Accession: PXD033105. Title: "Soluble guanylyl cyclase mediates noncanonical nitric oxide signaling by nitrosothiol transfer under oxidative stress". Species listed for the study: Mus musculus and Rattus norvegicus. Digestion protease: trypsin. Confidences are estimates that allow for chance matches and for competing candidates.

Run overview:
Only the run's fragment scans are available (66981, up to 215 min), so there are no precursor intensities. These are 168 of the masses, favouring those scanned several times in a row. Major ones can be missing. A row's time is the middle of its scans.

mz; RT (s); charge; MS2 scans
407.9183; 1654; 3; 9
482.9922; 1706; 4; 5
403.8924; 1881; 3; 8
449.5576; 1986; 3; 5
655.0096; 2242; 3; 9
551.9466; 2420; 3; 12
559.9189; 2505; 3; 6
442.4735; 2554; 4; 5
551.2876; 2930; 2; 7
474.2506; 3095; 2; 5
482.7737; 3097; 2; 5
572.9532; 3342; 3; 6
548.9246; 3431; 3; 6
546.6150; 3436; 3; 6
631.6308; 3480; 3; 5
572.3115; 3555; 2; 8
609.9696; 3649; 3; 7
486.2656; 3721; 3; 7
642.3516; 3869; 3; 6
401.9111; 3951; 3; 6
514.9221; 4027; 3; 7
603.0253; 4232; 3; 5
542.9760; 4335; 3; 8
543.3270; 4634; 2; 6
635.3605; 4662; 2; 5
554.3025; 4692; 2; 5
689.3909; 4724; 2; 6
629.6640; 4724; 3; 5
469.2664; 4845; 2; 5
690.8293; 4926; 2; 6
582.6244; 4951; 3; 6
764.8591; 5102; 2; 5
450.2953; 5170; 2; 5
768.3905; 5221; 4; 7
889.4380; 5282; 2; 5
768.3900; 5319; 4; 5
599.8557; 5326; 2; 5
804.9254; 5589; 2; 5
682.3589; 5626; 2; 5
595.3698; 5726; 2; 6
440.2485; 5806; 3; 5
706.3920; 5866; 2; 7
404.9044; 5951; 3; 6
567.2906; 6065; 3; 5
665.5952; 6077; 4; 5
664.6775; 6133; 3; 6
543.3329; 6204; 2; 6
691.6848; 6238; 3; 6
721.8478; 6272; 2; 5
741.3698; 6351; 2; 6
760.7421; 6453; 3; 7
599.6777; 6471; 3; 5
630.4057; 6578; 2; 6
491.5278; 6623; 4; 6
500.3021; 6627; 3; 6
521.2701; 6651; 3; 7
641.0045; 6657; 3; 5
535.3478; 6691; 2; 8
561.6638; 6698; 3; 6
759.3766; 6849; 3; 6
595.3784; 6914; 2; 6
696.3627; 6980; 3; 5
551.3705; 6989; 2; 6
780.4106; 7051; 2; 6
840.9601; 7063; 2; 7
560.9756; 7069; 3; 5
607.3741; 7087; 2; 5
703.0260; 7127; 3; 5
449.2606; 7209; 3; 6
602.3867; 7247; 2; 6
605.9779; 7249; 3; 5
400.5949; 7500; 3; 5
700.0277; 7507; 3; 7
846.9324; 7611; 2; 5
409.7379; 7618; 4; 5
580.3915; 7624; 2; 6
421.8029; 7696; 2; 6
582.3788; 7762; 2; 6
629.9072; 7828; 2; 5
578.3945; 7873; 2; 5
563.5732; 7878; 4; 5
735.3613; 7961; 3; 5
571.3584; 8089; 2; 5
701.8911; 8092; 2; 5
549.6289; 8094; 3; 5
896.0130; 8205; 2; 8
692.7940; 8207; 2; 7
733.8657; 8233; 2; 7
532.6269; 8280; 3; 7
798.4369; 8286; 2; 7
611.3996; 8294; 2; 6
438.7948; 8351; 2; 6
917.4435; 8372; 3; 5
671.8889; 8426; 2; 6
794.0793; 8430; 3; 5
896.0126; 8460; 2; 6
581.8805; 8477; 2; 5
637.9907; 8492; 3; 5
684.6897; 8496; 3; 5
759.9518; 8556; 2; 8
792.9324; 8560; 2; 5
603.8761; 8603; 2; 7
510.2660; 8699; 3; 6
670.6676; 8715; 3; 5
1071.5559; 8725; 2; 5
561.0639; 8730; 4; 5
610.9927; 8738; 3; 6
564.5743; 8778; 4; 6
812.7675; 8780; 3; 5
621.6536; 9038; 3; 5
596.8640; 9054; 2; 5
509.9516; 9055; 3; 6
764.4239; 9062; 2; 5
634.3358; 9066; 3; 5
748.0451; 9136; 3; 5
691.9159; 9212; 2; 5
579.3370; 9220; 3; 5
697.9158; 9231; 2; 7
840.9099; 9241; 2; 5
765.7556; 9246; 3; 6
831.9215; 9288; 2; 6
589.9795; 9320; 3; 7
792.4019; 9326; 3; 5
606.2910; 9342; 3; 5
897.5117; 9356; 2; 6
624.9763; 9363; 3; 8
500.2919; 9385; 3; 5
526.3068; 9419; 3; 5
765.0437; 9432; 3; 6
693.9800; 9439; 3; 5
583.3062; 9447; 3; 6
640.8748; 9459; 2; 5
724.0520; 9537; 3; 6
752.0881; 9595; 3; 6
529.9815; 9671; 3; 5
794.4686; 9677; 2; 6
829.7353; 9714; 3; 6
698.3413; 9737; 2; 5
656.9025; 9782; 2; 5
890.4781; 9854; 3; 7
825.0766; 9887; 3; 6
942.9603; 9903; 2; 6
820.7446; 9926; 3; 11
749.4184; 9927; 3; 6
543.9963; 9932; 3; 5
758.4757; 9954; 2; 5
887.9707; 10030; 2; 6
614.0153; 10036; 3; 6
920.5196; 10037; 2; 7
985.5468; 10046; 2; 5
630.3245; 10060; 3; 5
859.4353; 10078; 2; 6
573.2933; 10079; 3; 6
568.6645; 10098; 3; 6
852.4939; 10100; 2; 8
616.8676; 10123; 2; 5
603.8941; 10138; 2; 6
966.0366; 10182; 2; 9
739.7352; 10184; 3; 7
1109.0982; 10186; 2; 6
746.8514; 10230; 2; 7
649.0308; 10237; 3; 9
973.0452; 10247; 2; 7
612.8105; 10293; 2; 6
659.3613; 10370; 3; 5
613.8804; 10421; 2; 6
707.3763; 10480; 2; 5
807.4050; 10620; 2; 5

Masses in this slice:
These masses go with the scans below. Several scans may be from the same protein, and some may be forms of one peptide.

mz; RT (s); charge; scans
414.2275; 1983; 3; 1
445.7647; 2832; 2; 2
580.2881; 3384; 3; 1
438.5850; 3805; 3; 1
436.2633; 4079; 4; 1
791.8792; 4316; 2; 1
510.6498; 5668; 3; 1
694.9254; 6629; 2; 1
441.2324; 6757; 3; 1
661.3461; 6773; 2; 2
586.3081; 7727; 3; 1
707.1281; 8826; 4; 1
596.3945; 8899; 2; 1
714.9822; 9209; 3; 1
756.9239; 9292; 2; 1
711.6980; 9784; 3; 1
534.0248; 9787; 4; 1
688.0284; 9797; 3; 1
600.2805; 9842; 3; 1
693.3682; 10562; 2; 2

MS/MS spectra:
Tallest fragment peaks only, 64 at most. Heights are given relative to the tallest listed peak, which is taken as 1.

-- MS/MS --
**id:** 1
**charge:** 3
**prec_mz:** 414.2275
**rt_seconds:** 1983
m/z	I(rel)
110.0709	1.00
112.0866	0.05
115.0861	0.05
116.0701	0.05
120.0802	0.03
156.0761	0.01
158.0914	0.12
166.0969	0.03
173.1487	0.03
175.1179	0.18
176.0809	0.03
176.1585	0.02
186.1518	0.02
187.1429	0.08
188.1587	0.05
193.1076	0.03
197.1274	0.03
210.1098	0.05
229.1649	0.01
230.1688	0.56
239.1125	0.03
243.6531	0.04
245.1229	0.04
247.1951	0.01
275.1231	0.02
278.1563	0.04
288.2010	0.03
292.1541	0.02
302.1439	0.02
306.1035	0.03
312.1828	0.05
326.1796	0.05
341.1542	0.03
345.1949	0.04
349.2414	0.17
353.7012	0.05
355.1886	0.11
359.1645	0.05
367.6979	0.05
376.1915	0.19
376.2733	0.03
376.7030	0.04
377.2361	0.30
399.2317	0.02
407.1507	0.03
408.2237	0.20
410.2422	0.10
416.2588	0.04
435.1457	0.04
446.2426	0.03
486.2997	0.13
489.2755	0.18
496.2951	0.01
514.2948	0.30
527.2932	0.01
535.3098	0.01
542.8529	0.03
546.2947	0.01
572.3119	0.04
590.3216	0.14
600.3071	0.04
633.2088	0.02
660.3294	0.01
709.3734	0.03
Identified fragments:
  175.1179 y1 +R
  376.1915 y4 +GGS
  489.2755 y5 +I
  590.3216 y6 +T
  377.2361 b1 +[TMT6plex]-F
  514.2948 b2 +H
  326.1796 b3++ +H
  376.7030 b4++ +T
  158.0914 y1-NH3
  245.1229 y2-NH3
  302.1439 y3-NH3
  359.1645 y4-NH3
  572.3119 y6-H2O
  709.3734 y7-H2O
  355.1886 y7-H2O++
  367.6979 b4-H2O++
  349.2414 a1
  486.2997 a2
  408.2237 precursor-H2O+++
  239.1125 int(HT)
  275.1231 int(HH)
  110.0709 immonium H
  112.0866 immonium R-NH3
  120.0802 immonium F
  230.1688 intact tag
Possible identities:
#1 [TMT6plex]-FHHTIGGSR: 99%

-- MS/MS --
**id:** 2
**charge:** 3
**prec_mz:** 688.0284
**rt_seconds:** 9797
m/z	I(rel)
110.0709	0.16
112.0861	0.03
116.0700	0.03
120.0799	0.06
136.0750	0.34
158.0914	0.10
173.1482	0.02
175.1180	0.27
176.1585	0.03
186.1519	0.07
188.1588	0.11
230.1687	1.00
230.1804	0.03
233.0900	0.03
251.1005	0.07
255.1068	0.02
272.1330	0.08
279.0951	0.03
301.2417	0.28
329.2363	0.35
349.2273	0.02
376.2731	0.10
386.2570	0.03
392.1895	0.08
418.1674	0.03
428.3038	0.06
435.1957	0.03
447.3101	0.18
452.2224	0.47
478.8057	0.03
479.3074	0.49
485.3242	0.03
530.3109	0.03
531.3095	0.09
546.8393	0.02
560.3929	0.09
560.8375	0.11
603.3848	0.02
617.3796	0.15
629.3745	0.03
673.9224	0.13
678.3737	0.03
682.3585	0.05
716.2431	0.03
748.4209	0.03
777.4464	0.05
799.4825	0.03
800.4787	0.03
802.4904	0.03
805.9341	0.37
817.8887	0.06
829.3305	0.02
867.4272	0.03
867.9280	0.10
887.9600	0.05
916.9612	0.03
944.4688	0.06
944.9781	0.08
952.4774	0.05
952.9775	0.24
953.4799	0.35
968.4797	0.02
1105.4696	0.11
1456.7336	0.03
Identified fragments:
  175.1180 y1 +R
  452.2224 y3 +YN
  716.2431 y5 +C[Methylthio]D
  829.3305 y6 +L
  1105.4696 y8 +YL
  817.8887 y11++ +GK[TMT6plex]D
  867.4272 y12++ +V
  329.2363 b1 +[TMT6plex]-V
  428.3038 b2 +V
  485.3242 b3 +G
  479.3074 b5++ +K[TMT6plex]D
  560.8375 b6++ +Y
  617.3796 b7++ +L
  673.9224 b8++ +L
  748.4209 b9++ +C[Methylthio]
  805.9341 b10++ +D
  158.0914 y1-NH3
  272.1330 y2-NH3
  435.1957 y3-NH3
  301.2417 a1
  682.3585 precursor-NH3+++
  251.1005 int(DY-CO)
  279.0951 int(DY)
  530.3109 int(GK[TMT6plex]D)
  629.3745 int(VGK[TMT6plex]D)
  112.0861 immonium R-NH3
  136.0750 immonium Y
  230.1687 intact tag
Possible identities:
#1 [TMT6plex]-VVGK[TMT6plex]DYLLC[Methylthio]DYNR: 99%

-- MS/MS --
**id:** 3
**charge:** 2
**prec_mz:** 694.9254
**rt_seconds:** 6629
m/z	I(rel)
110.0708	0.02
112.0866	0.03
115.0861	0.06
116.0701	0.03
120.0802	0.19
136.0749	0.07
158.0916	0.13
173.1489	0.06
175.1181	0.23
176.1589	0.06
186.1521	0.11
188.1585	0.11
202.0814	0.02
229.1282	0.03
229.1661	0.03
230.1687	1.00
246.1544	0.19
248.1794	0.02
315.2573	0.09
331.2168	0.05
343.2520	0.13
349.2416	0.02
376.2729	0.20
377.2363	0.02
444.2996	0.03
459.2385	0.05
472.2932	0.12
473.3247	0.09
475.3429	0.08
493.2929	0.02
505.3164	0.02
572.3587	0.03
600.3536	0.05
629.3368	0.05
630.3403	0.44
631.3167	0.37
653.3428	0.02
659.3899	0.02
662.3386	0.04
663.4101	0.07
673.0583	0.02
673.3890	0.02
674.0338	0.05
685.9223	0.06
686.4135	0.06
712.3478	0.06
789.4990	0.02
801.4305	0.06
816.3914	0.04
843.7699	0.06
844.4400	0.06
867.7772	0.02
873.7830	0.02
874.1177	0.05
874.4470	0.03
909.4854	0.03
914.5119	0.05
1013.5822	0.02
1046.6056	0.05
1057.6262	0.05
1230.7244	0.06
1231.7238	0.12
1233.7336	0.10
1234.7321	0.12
Identified fragments:
  376.2729 y1 +K[TMT6plex]
  475.3429 y2 +V
  789.4990 y5 +SNI
  1046.6056 y7 +EQ
  343.2520 b1 +[TMT6plex]-L
  472.2932 b2 +E
  600.3536 b3 +Q
  801.4305 b5 +SN
  914.5119 b6 +I
  1013.5822 b7 +V
  315.2573 a1
  444.2996 a2
  572.3587 a3
  685.9223 precursor-H2O++
  686.4135 precursor-NH3++
  230.1687 intact tag
Possible identities:
#1 [TMT6plex]-LEQSNIVK[TMT6plex]: 99%

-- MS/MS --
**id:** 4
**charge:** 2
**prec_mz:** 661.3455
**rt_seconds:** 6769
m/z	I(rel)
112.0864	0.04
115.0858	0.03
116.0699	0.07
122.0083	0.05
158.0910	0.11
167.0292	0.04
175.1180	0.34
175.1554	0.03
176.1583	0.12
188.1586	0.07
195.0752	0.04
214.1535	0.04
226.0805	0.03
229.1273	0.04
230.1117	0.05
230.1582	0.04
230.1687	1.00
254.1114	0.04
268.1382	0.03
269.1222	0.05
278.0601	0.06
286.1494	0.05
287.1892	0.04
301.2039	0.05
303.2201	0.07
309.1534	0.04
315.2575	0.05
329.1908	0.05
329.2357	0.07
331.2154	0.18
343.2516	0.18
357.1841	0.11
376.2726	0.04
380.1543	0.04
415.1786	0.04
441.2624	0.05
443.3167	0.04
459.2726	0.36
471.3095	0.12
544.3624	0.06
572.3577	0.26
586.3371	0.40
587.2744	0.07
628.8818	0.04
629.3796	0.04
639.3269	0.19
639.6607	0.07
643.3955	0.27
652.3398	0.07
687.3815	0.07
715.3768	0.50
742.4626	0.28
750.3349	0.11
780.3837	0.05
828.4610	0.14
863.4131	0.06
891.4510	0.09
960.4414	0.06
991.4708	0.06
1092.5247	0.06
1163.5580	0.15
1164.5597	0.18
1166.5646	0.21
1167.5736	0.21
Identified fragments:
  175.1180 y1 +R
  750.3349 y6
  863.4131 y7 +L
  991.4708 y8 +Q
  331.2154 b1 +[TMT6plex]-T
  459.2726 b2 +Q
  572.3577 b3 +L
  643.3955 b4 +A
  742.4626 b5 +V
  891.4510 b6 +C[Methylthio]
  158.0910 y1-NH3
  286.1494 y2-NH3
  441.2624 b2-H2O
  303.2201 a1
  544.3624 a3
  652.3398 precursor-H2O++
  112.0864 immonium R-NH3
  230.1687 intact tag
Possible identities:
#1 [TMT6plex]-TQLAVC[Methylthio]QQR: 99%

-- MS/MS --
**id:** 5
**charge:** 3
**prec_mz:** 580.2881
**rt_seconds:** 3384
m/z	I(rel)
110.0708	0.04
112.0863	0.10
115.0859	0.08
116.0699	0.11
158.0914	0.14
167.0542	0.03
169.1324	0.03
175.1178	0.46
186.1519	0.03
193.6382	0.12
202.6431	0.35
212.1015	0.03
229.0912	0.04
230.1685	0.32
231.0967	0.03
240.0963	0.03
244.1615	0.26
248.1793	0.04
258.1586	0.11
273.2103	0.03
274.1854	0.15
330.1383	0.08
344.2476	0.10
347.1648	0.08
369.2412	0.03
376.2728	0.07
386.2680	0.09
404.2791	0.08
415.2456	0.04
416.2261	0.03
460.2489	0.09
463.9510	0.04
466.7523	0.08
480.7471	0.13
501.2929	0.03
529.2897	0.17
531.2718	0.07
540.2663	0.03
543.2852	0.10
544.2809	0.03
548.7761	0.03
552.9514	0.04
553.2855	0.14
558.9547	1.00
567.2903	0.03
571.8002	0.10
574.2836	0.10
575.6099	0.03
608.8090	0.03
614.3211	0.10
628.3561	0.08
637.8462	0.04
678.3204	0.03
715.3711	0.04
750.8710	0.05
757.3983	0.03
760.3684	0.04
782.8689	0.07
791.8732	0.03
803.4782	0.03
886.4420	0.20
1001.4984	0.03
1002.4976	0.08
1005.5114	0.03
Identified fragments:
  175.1178 y1 +R
  347.1648 y3 +GD
  460.2489 y4 +I
  678.3204 y6 +AM[Oxidation]
  386.2680 b1 +[TMT6plex]-R
  193.6382 b1++
  258.1586 b2++ +E
  416.2261 b6++
  480.7471 b7++ +E
  531.2718 b8++ +T
  782.8689 b13++
  158.0914 y1-NH3
  330.1383 y3-NH3
  543.2852 y5-CH4SO
  614.3211 y6-CH4SO
  715.3711 y7-CH4SO
  558.9547 precursor-CH4SO+++
  574.2836 precursor-H2O+++
  112.0863 immonium R-NH3
  230.1685 intact tag
Possible identities:
#1 [TMT6plex]-REGTGTETAM[Oxidation]IGDR: 99%

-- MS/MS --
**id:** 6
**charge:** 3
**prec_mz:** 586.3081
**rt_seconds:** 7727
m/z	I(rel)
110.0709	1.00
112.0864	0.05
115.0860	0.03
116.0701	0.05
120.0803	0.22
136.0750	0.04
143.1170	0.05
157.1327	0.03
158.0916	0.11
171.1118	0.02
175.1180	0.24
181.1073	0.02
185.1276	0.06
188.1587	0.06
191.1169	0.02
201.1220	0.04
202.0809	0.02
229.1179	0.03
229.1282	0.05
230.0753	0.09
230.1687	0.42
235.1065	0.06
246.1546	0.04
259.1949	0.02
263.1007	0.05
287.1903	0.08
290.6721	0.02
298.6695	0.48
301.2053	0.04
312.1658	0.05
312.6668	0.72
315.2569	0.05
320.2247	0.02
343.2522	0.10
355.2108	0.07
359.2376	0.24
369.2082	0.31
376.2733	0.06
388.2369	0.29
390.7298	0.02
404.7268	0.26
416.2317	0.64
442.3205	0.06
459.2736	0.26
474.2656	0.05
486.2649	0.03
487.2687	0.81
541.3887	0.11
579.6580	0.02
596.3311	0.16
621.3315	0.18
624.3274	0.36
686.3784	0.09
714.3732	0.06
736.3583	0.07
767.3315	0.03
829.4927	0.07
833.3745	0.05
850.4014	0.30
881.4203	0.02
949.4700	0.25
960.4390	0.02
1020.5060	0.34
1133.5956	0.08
Identified fragments:
  175.1180 y1 +R
  246.1546 y2 +A
  359.2376 y3 +L
  474.2656 y4 +D
  621.3315 y5 +F
  736.3583 y6 +D
  850.4014 y7 +N
  949.4700 y8 +V
  1020.5060 y9 +A
  1133.5956 y10 +L
  287.1903 b1 +[TMT6plex]-G
  416.2317 b2 +E
  487.2687 b3 +A
  624.3274 b4 +H
  312.6668 b4++
  369.2082 b5++ +L
  404.7268 b6++ +A
  158.0916 y1-NH3
  229.1282 y2-NH3
  833.3745 y7-NH3
  259.1949 a1
  388.2369 a2
  459.2736 a3
  596.3311 a4
  143.1170 int(AV-CO)
  157.1327 int(LA-CO)
  171.1118 int(AV)
  185.1276 int(LA)
  201.1220 int(DL-CO)
  202.0809 int(ND-CO)
  229.1179 int(DL)
  230.0753 int(ND)
  235.1065 int(DF-CO)
  263.1007 int(DF)
  110.0709 immonium H
  112.0864 immonium R-NH3
  120.0803 immonium F
  230.1687 intact tag
Possible identities:
#1 [TMT6plex]-GEAHLAVNDFDLAR: 99%

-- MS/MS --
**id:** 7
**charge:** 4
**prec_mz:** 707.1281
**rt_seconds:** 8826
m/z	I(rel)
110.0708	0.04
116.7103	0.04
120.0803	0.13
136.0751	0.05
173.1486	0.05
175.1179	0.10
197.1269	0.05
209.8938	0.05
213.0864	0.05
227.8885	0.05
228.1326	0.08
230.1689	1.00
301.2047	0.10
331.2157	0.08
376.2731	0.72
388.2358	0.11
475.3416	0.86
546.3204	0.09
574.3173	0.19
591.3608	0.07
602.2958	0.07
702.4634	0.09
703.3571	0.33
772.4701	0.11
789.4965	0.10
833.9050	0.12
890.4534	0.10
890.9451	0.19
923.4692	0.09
Relative to scan 3, this peptide measures about 1436.65 Da heavier. Shared peaks include that scan's y1, y2 and y5.
Identified fragments:
  376.2731 y1 +K[TMT6plex]
  475.3416 y2 +V
  702.4634 y4 +NI
  789.4965 y5 +S
  301.2047 b1 +[TMT6plex]-A
  388.2358 b2 +S
  574.3173 b3 +W
  703.3571 b4 +E
  833.9050 b10++
  890.4534 b11++ +L
  772.4701 y5-NH3
  546.3204 a3
  228.1326 int(NI)
  230.1689 intact tag
Possible identities:
#1 [TMT6plex]-ASWEM[Oxidation]NSEEK[TMT6plex]LEQSNIVK[TMT6plex]: 99%

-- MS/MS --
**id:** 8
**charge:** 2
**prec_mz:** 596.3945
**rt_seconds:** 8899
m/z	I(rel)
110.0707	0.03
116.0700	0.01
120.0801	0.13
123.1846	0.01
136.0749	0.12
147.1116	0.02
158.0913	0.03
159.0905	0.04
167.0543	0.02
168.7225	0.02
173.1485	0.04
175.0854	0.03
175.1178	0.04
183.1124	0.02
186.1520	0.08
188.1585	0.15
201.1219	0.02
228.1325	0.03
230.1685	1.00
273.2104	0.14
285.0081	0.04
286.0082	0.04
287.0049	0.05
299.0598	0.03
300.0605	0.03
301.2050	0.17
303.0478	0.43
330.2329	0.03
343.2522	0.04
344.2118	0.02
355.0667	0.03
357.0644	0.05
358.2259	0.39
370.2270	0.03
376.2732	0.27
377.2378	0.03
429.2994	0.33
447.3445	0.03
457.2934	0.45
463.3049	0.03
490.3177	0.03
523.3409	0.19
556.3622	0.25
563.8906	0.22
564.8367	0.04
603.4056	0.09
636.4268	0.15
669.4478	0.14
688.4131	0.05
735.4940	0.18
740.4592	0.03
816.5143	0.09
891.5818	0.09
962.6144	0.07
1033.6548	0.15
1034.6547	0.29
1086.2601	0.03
Identified fragments:
  376.2732 y1 +K[TMT6plex]
  523.3409 y2 +F
  636.4268 y3 +L
  735.4940 y4 +V
  891.5818 y6 +GV
  301.2050 b1 +[TMT6plex]-A
  358.2259 b2 +G
  457.2934 b3 +V
  556.3622 b4 +V
  669.4478 b5 +L
  816.5143 b6 +F
  273.2104 a1
  330.2329 a2
  429.2994 a3
  120.0801 immonium F
  230.1685 intact tag
Possible identities:
#1 [TMT6plex]-AGVVLFK[TMT6plex]: 99%

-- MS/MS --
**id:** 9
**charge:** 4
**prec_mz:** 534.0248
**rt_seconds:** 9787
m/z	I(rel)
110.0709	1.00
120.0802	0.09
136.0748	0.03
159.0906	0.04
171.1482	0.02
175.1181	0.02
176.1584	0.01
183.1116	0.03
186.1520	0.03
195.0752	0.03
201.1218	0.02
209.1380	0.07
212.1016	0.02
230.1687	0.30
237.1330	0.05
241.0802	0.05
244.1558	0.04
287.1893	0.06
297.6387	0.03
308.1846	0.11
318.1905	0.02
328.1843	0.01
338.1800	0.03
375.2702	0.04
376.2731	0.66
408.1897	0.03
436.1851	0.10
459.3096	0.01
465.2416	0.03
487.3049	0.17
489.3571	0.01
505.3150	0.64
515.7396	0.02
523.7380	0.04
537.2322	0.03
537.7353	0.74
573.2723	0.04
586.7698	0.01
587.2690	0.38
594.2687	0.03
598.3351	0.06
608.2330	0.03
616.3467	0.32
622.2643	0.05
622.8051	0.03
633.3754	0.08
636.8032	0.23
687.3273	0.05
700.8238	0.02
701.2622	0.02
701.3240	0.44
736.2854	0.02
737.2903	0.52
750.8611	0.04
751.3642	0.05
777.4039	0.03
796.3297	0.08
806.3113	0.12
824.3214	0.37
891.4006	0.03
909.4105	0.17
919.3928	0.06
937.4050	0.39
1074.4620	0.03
Identified fragments:
  376.2731 y1 +K[TMT6plex]
  505.3150 y2 +E
  633.3754 y3 +Q
  287.1893 b1 +[TMT6plex]-G
  436.1851 b2 +C[Methylthio]
  622.2643 b3 +W
  737.2903 b4 +D
  824.3214 b5 +S
  937.4050 b6 +I
  1074.4620 b7 +H
  537.7353 b7++
  587.2690 b8++ +V
  636.8032 b9++ +V
  701.3240 b10++ +E
  750.8611 b11++ +V
  487.3049 y2-H2O
  244.1558 y2-H2O++
  616.3467 y3-NH3
  308.1846 y3-H2O++
  806.3113 b5-H2O
  919.3928 b6-H2O
  408.1897 a2
  594.2687 a3
  796.3297 a5
  909.4105 a6
  183.1116 int(SI-H2O)
  201.1218 int(SI)
  209.1380 int(HV-CO)
  237.1330 int(HV)
  328.1843 int(VVE)
  338.1800 int(SIH)
  465.2416 int(HVVE)
  110.0709 immonium H
  159.0906 immonium W
  230.1687 intact tag
  751.3642 b11++ 13C
Possible identities:
#1 [TMT6plex]-GC[Methylthio]WDSIHVVEVQEK[TMT6plex]: 99%

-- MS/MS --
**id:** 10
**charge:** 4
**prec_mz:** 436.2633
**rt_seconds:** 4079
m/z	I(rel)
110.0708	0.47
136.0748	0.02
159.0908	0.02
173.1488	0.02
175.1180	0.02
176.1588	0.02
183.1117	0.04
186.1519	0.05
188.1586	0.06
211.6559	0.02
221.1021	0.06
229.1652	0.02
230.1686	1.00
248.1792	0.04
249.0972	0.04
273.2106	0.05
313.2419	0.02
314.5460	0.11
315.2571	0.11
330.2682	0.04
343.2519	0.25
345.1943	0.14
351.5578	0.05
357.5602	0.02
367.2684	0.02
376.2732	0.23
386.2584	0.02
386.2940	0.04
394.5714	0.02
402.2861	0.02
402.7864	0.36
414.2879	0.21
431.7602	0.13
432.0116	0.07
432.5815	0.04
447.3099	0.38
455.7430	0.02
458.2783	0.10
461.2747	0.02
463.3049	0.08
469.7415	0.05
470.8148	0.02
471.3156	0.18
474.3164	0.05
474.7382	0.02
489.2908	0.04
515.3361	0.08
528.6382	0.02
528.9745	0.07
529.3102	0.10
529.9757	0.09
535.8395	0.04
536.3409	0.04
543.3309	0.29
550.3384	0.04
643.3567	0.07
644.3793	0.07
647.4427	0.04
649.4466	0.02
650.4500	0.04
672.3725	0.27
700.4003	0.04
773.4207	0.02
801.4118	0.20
Identified fragments:
  376.2732 y1 +K[TMT6plex]
  447.3099 y2 +A
  402.7864 y3++ +K[TMT6plex]
  471.3156 y4++ +H
  314.5460 y4+++
  535.8395 y5++ +E
  357.5602 y5+++
  700.4003 y8++ +AEE
  343.2519 b1 +[TMT6plex]-L
  414.2879 b2 +A
  543.3309 b3 +E
  672.3725 b4 +E
  801.4118 b5 +E
  469.7415 b6++ +H
  432.5815 b7+++ +K[TMT6plex]
  315.2571 a1
  386.2940 a2
  515.3361 a3
  644.3793 a4
  773.4207 a5
  431.7602 precursor-H2O++++
  110.0708 immonium H
  230.1686 intact tag
  432.0116 precursor-H2O++++ 13C
  536.3409 y5++ 13C
Possible identities:
#1 [TMT6plex]-LAEEEHK[TMT6plex]AK[TMT6plex]: 99%

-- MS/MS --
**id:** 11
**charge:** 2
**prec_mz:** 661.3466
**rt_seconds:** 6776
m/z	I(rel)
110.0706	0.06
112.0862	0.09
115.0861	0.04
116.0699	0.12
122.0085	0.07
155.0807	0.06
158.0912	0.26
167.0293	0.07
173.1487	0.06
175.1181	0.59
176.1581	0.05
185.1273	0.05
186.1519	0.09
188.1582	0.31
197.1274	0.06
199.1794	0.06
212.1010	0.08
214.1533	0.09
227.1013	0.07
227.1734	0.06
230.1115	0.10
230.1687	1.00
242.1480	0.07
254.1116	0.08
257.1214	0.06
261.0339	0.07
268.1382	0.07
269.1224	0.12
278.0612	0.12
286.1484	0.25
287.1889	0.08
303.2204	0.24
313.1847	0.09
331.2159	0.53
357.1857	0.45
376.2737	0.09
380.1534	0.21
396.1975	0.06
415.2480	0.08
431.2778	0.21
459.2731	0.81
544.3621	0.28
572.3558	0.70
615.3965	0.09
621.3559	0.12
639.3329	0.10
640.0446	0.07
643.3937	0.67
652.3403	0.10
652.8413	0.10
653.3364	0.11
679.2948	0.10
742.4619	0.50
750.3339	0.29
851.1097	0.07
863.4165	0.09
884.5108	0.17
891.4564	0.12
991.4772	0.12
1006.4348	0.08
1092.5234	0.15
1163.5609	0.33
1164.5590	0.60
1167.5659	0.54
The same precursor as scan 4 and at about the same time. Shared peaks include scan 4's b3, b4, b5, b6, y1, y6, y7 and y8.
Identified fragments:
  175.1181 y1 +R
  679.2948 y5
  750.3339 y6 +A
  863.4165 y7 +L
  991.4772 y8 +Q
  331.2159 b1 +[TMT6plex]-T
  459.2731 b2 +Q
  572.3558 b3 +L
  643.3937 b4 +A
  742.4619 b5 +V
  891.4564 b6 +C[Methylthio]
  158.0912 y1-NH3
  286.1484 y2-NH3
  303.2204 a1
  431.2778 a2
  544.3621 a3
  615.3965 a4
  652.3403 precursor-H2O++
  185.1273 int(LA)
  214.1533 int(QL-CO)
  242.1480 int(QL)
  257.1214 int(QQ)
  278.0612 int(C[Methylthio]Q)
  313.1847 int(QLA)
  112.0862 immonium R-NH3
  230.1687 intact tag
  652.8413 precursor-H2O++ 13C
Possible identities:
#1 [TMT6plex]-TQLAVC[Methylthio]QQR: 99%

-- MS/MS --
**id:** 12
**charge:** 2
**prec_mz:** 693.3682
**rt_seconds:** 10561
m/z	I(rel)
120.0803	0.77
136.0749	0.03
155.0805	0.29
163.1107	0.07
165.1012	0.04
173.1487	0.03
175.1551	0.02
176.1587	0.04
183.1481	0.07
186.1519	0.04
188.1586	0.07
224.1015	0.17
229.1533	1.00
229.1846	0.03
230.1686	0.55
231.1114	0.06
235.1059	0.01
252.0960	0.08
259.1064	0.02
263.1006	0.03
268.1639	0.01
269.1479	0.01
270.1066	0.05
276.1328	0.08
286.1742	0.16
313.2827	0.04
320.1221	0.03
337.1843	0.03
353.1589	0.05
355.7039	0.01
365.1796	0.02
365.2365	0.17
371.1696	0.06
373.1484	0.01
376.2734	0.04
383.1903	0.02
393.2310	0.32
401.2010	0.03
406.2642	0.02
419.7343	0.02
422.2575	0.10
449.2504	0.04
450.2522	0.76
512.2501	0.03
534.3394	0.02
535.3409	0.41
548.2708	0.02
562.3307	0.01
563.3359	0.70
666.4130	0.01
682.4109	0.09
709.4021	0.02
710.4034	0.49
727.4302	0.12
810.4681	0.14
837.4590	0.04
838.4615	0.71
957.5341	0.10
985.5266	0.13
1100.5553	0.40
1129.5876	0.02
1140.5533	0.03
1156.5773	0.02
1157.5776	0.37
Identified fragments:
  229.1533 y2 +PL
  286.1742 y3 +G
  401.2010 y4 +D
  548.2708 y5 +F
  393.2310 b1 +[TMT6plex]-Y
  450.2522 b2 +G
  563.3359 b3 +I
  710.4034 b4 +F
  838.4615 b5 +Q
  985.5266 b6 +F
  1100.5553 b7 +D
  1157.5776 b8 +G
  268.1639 y3-H2O
  383.1903 y4-H2O
  1140.5533 b8-NH3
  365.2365 a1
  422.2575 a2
  535.3409 a3
  682.4109 a4
  810.4681 a5
  957.5341 a6
  1129.5876 a8
  155.0805 int(GP)
  235.1059 int(FD-CO)
  263.1006 int(FD)
  270.1066 int(DGP)
  276.1328 int(FQ)
  320.1221 int(FDG)
  120.0803 immonium F
  136.0749 immonium Y
  230.1686 intact tag
Possible identities:
#1 [TMT6plex]-YGIFQFDGPL: 99%

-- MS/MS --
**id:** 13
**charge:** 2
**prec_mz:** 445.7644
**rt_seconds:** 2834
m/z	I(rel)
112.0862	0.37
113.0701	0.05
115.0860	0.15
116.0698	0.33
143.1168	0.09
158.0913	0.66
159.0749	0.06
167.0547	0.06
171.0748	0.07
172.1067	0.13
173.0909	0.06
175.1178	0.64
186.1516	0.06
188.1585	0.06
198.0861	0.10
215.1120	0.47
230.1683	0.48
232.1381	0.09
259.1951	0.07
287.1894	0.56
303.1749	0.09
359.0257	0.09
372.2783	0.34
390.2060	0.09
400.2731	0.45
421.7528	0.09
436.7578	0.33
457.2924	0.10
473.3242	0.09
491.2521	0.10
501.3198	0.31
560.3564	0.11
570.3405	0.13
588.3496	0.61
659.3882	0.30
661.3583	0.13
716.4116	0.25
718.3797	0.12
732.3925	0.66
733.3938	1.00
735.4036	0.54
Identified fragments:
  175.1178 y1 +R
  232.1381 y2 +G
  303.1749 y3 +A
  390.2060 y4 +S
  491.2521 y5 +T
  287.1894 b1 +[TMT6plex]-G
  400.2731 b2 +L
  501.3198 b3 +T
  588.3496 b4 +S
  659.3882 b5 +A
  716.4116 b6 +G
  158.0913 y1-NH3
  215.1120 y2-NH3
  570.3405 b4-H2O
  259.1951 a1
  372.2783 a2
  473.3242 a3
  560.3564 a4
  436.7578 precursor-H2O++
  159.0749 int(SA)
  112.0862 immonium R-NH3
  230.1683 intact tag
Possible identities:
#1 [TMT6plex]-GLTSAGR: 99%

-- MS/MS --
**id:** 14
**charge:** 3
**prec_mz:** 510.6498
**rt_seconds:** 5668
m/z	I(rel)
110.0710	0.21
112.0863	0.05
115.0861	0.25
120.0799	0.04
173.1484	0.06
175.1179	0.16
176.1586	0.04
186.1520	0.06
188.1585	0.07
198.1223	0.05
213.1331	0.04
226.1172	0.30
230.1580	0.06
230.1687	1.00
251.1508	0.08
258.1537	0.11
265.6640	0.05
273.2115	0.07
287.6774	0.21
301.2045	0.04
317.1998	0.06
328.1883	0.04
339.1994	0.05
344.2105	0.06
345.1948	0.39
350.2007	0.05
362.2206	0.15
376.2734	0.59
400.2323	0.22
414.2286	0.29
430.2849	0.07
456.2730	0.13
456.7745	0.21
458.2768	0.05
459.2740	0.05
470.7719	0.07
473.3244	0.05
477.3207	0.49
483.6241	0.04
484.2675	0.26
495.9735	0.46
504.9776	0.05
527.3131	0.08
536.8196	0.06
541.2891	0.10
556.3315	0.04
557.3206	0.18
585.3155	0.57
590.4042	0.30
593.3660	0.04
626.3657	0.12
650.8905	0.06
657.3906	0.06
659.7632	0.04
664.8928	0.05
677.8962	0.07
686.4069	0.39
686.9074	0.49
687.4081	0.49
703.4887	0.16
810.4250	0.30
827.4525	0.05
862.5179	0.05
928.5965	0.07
Identified fragments:
  376.2734 y1 +K[TMT6plex]
  477.3207 y2 +T
  590.4042 y3 +L
  703.4887 y4 +I
  928.5965 y6 +PQ
  345.1948 b1 +[TMT6plex]-D
  251.1508 b2++ +R
  350.2007 b4++ +TP
  827.4525 b5 +Q
  414.2286 b5++
  470.7719 b6++ +I
  527.3131 b7++ +L
  230.1580 y2-H2O++
  484.2675 b2-NH3
  585.3155 b3-NH3
  810.4250 b5-NH3
  317.1998 a1
  504.9776 precursor-NH3+++
  339.1994 int(PQI)
  112.0863 immonium R-NH3
  230.1687 intact tag
Possible identities:
#1 [TMT6plex]-DRTPQILTK[TMT6plex]: 99%

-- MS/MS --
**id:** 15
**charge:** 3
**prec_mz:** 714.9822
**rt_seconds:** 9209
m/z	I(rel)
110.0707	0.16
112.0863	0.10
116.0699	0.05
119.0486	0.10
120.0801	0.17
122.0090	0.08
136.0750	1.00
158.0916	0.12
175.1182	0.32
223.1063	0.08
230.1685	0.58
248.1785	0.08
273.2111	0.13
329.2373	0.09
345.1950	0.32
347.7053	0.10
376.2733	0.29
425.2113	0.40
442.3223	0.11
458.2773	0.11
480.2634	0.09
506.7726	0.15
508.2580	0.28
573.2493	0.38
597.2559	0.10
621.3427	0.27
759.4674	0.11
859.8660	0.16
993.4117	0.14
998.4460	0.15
Identified fragments:
  175.1182 y1 +R
  425.2113 y3 +SY
  597.2559 y5 +GD
  573.2493 y9++
  345.1950 b1 +[TMT6plex]-D
  508.2580 b2 +Y
  621.3427 b3 +L
  998.4460 b6 +LC[Methylthio]D
  859.8660 b12++
  158.0916 y1-NH3
  480.2634 a2
  112.0863 immonium R-NH3
  136.0750 immonium Y
  230.1685 intact tag
Possible identities:
#1 [TMT6plex]-DYLLC[Methylthio]DYNRDGDSYR: 99%

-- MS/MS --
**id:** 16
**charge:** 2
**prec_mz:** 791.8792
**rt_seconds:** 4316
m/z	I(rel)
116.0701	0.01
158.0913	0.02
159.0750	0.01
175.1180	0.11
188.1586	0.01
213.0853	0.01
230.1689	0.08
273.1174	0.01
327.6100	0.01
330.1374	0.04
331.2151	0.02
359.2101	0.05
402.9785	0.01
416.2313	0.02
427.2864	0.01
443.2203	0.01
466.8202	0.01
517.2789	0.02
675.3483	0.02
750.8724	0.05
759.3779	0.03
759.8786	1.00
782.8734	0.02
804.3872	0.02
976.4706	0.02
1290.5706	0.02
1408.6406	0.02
Identified fragments:
  175.1180 y1 +R
  359.2101 b1 +[TMT6plex]-E
  416.2313 b2 +G
  517.2789 b3 +T
  675.3483 b5 +GT
  804.3872 b6 +E
  976.4706 b8 +TA
  1408.6406 b12
  158.0913 y1-NH3
  273.1174 y2-NH3
  330.1374 y3-NH3
  443.2203 y4-NH3
  331.2151 a1
  759.8786 precursor-CH4SO++
  782.8734 precursor-H2O++
  230.1689 intact tag
Possible identities:
#1 [TMT6plex]-EGTGTETAM[Oxidation]IGDR: 99%

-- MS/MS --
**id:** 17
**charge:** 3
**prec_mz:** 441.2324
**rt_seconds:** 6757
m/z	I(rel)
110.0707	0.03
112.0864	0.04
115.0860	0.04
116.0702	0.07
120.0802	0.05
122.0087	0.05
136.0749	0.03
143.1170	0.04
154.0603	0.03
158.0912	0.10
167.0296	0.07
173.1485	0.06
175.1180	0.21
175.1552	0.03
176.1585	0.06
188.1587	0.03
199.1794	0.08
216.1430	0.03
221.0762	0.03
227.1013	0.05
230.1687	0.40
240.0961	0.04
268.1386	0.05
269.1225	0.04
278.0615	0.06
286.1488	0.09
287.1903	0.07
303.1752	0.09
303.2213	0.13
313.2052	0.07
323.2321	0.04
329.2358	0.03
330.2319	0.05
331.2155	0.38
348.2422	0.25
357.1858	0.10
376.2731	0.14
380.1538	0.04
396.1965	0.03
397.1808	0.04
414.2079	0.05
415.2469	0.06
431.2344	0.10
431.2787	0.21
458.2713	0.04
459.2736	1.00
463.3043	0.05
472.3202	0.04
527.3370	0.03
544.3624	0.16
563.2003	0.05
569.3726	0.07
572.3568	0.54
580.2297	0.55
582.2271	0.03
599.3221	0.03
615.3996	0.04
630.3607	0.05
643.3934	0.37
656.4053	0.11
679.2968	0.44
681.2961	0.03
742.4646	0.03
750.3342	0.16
The same neutral mass as scan 4, at another charge and at about the same time. The peaks in common include scan 4's b1, b2, b3, b4, b5, y1 and y6.
Identified fragments:
  175.1180 y1 +R
  303.1752 y2 +Q
  431.2344 y3 +Q
  580.2297 y4 +C[Methylthio]
  679.2968 y5 +V
  750.3342 y6 +A
  331.2155 b1 +[TMT6plex]-T
  459.2736 b2 +Q
  572.3568 b3 +L
  643.3934 b4 +A
  742.4646 b5 +V
  158.0912 y1-NH3
  286.1488 y2-NH3
  414.2079 y3-NH3
  563.2003 y4-NH3
  303.2213 a1
  431.2787 a2
  544.3624 a3
  615.3996 a4
  278.0615 int(C[Methylthio]Q)
  112.0864 immonium R-NH3
  230.1687 intact tag
Possible identities:
#1 [TMT6plex]-TQLAVC[Methylthio]QQR: 99%

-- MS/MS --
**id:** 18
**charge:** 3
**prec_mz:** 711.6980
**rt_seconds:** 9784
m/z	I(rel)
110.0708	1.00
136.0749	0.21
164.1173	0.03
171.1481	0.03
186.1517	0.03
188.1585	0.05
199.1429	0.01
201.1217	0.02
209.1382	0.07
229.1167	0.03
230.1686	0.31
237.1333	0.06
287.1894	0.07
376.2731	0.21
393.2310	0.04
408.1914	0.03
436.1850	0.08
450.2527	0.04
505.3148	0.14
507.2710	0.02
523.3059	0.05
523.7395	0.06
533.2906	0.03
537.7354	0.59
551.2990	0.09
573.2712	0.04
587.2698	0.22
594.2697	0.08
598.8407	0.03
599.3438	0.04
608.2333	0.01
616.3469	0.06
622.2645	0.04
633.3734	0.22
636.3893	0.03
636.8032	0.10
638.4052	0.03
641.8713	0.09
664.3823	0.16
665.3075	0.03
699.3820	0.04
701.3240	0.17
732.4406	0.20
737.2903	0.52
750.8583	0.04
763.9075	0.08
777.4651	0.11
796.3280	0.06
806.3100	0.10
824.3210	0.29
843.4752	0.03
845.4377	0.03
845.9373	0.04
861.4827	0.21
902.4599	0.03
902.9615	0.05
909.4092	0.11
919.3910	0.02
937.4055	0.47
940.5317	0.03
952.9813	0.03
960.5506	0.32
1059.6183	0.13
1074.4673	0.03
Same neutral mass as scan 9, at another charge and at about the same time. Recurring here: scan 9's b7++, b8++, b9++, b10++, b11++, y1, y2 and y3.
Identified fragments:
  376.2731 y1 +K[TMT6plex]
  505.3148 y2 +E
  633.3734 y3 +Q
  732.4406 y4 +V
  861.4827 y5 +E
  960.5506 y6 +V
  1059.6183 y7 +V
  598.8407 y8++ +H
  287.1894 b1 +[TMT6plex]-G
  436.1850 b2 +C[Methylthio]
  622.2645 b3 +W
  737.2903 b4 +D
  824.3210 b5 +S
  937.4055 b6 +I
  1074.4673 b7 +H
  537.7354 b7++
  587.2698 b8++ +V
  636.8032 b9++ +V
  701.3240 b10++ +E
  750.8583 b11++ +V
  616.3469 y3-NH3
  843.4752 y5-H2O
  806.3100 b5-H2O
  919.3910 b6-H2O
  408.1914 a2
  594.2697 a3
  796.3280 a5
  909.4092 a6
  171.1481 int(VV-CO)
  199.1429 int(VV)
  201.1217 int(SI)
  209.1382 int(HV-CO)
  229.1167 int(VE)
  237.1333 int(HV)
  110.0708 immonium H
  230.1686 intact tag
  599.3438 y8++ 13C
Possible identities:
#1 [TMT6plex]-GC[Methylthio]WDSIHVVEVQEK[TMT6plex]: 99%

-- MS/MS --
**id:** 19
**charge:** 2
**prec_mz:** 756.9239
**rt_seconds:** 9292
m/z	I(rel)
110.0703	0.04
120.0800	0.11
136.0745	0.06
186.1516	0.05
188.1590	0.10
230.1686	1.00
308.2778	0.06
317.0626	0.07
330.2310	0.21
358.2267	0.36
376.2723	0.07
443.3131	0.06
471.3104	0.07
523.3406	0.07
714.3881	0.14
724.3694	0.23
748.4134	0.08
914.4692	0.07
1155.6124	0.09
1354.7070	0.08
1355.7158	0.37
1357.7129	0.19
Identified fragments:
  376.2723 y1 +K[TMT6plex]
  523.3406 y2 +F
  914.4692 y5 +DEF
  1155.6124 y7 +IQ
  358.2267 b1 +[TMT6plex]-Q
  471.3104 b2 +I
  714.3881 b4 +QD
  330.2310 a1
  443.3131 a2
  748.4134 precursor-NH3++
  120.0800 immonium F
  230.1686 intact tag
Possible identities:
#1 [TMT6plex]-QIQDEFFK[TMT6plex]: 99%

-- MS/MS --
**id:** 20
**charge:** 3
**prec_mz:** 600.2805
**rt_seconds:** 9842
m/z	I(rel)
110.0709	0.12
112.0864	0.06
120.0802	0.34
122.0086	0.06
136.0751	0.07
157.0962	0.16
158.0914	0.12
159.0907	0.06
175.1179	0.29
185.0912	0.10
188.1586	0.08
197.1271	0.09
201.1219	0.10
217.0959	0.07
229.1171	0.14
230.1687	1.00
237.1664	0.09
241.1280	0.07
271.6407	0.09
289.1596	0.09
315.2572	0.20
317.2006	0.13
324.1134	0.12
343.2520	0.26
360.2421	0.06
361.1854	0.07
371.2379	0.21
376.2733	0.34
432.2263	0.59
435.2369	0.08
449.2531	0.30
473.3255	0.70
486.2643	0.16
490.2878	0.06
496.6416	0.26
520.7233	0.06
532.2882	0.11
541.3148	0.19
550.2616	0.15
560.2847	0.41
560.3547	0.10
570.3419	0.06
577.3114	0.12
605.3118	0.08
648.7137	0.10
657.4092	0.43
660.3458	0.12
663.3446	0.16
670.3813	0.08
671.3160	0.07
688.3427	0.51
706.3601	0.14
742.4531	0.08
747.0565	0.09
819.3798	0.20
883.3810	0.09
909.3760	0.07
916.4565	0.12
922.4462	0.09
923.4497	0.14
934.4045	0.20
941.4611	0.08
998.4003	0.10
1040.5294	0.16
Identified fragments:
  175.1179 y1 +R
  435.2369 y3 +LM[Oxidation]
  550.2616 y4 +D
  663.3446 y5 +L
  883.3810 y7 +C[Methylthio]A
  998.4003 y8 +D
  317.2006 b1 +[TMT6plex]-S
  432.2263 b2 +D
  560.2847 b3 +Q
  688.3427 b4 +Q
  916.4565 b6 +LD
  158.0914 y1-NH3
  371.2379 y3-CH4SO
  486.2643 y4-CH4SO
  670.3813 y6-CH4SO
  819.3798 y7-CH4SO
  934.4045 y8-CH4SO
  671.3160 b4-NH3
  532.2882 a3
  660.3458 a4
  112.0864 immonium R-NH3
  230.1687 intact tag
Possible identities:
#1 [TMT6plex]-SDQQLDC[Methylthio]ALDLM[Oxidation]R: 99%

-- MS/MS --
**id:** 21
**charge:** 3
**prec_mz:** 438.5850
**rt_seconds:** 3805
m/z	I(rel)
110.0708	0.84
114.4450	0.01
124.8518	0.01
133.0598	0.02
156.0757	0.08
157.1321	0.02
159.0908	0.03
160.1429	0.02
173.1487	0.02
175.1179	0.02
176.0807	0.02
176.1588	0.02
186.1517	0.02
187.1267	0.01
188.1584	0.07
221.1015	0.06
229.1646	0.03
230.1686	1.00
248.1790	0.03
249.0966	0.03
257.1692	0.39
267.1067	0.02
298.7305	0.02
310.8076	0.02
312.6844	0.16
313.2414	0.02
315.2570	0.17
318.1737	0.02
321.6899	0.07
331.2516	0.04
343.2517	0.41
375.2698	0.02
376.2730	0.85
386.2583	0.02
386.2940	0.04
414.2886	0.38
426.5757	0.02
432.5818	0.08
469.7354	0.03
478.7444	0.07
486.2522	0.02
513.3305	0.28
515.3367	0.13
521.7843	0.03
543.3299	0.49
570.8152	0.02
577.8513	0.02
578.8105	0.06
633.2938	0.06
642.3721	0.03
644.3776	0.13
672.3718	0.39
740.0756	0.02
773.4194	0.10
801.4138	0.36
Relative to scan 10, the neutral mass is about 428.29 Da lighter. Shared peaks include that scan's b1, b2, b3, b4, b5, b6++ and y1. Moved by the same mass, divided by the ion's charge: scan 10's y4++ to 257.1692 (y2++ here), y5++ to 321.6899 (y3++ here), y8++ to 486.2522 (y6++ here).
Identified fragments:
  376.2730 y1 +K[TMT6plex]
  513.3305 y2 +H
  257.1692 y2++
  642.3721 y3 +E
  321.6899 y3++
  486.2522 y6++ +AEE
  343.2517 b1 +[TMT6plex]-L
  414.2886 b2 +A
  543.3299 b3 +E
  672.3718 b4 +E
  801.4138 b5 +E
  469.7354 b6++ +H
  312.6844 y3-H2O++
  315.2570 a1
  386.2940 a2
  515.3367 a3
  644.3776 a4
  773.4194 a5
  432.5818 precursor-H2O+++
  249.0966 int(EH-H2O)
  267.1067 int(EH)
  110.0708 immonium H
  230.1686 intact tag
Possible identities:
#1 [TMT6plex]-LAEEEHK[TMT6plex]: 98%

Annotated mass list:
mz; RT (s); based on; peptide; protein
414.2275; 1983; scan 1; [TMT6plex]-FHHTIGGSR; Rpl15
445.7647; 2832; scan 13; [TMT6plex]-GLTSAGR; Rpl15
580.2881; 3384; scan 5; [TMT6plex]-REGTGTETAM[Oxidation]IGDR; Fkbp4
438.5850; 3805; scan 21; [TMT6plex]-LAEEEHK[TMT6plex]; Fkbp4
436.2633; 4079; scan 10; [TMT6plex]-LAEEEHK[TMT6plex]AK[TMT6plex]; Fkbp4
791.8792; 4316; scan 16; [TMT6plex]-EGTGTETAM[Oxidation]IGDR; Fkbp4
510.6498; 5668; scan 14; [TMT6plex]-DRTPQILTK[TMT6plex]; Armt1
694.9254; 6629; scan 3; [TMT6plex]-LEQSNIVK[TMT6plex]; Fkbp4
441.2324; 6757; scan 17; [TMT6plex]-TQLAVC[Methylthio]QQR; Fkbp4
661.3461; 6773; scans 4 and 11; [TMT6plex]-TQLAVC[Methylthio]QQR; Fkbp4
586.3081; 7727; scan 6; [TMT6plex]-GEAHLAVNDFDLAR; Fkbp4
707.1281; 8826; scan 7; [TMT6plex]-ASWEM[Oxidation]NSEEK[TMT6plex]LEQSNIVK[TMT6plex]; Fkbp4
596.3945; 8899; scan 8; [TMT6plex]-AGVVLFK[TMT6plex]; Armt1
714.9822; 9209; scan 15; [TMT6plex]-DYLLC[Methylthio]DYNRDGDSYR; Capzb
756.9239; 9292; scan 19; [TMT6plex]-QIQDEFFK[TMT6plex]; Armt1
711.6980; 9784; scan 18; [TMT6plex]-GC[Methylthio]WDSIHVVEVQEK[TMT6plex]; Capzb
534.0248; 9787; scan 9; [TMT6plex]-GC[Methylthio]WDSIHVVEVQEK[TMT6plex]; Capzb
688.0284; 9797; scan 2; [TMT6plex]-VVGK[TMT6plex]DYLLC[Methylthio]DYNR; Capzb
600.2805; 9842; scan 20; [TMT6plex]-SDQQLDC[Methylthio]ALDLM[Oxidation]R; Capzb
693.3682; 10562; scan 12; [TMT6plex]-YGIFQFDGPL; Armt1

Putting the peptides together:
- Scans 1 and 13: 2 peptides of Large ribosomal subunit protein eL15 (Rpl15, P61314, Rattus norvegicus). These scans cover residues 163-169 and 180-188 of its 204 residues.
- Scans 2, 9, 15, 18 and 20: 4 peptides of F-actin-capping protein subunit beta (Capzb, Q5XI32, Rattus norvegicus). These scans cover residues 2-14, 54-72 and 146-159 of its 272 residues.
- Scans 3, 4, 5, 6, 7, 10, 11, 16, 17 and 21: 8 peptides of Peptidyl-prolyl cis-trans isomerase FKBP4 (Fkbp4, Q9QVC8, Rattus norvegicus). These scans cover residues 39-52, 257-274, 360-373, 391-399 and 418-426 of its 458 residues.
- Scans 8, 12, 14 and 19: 4 peptides of Damage-control phosphatase ARMT1 (Armt1, Q6AYT5, Rattus norvegicus). These scans cover residues 23-31, 175-182, 357-363 and 430-439 of its 439 residues.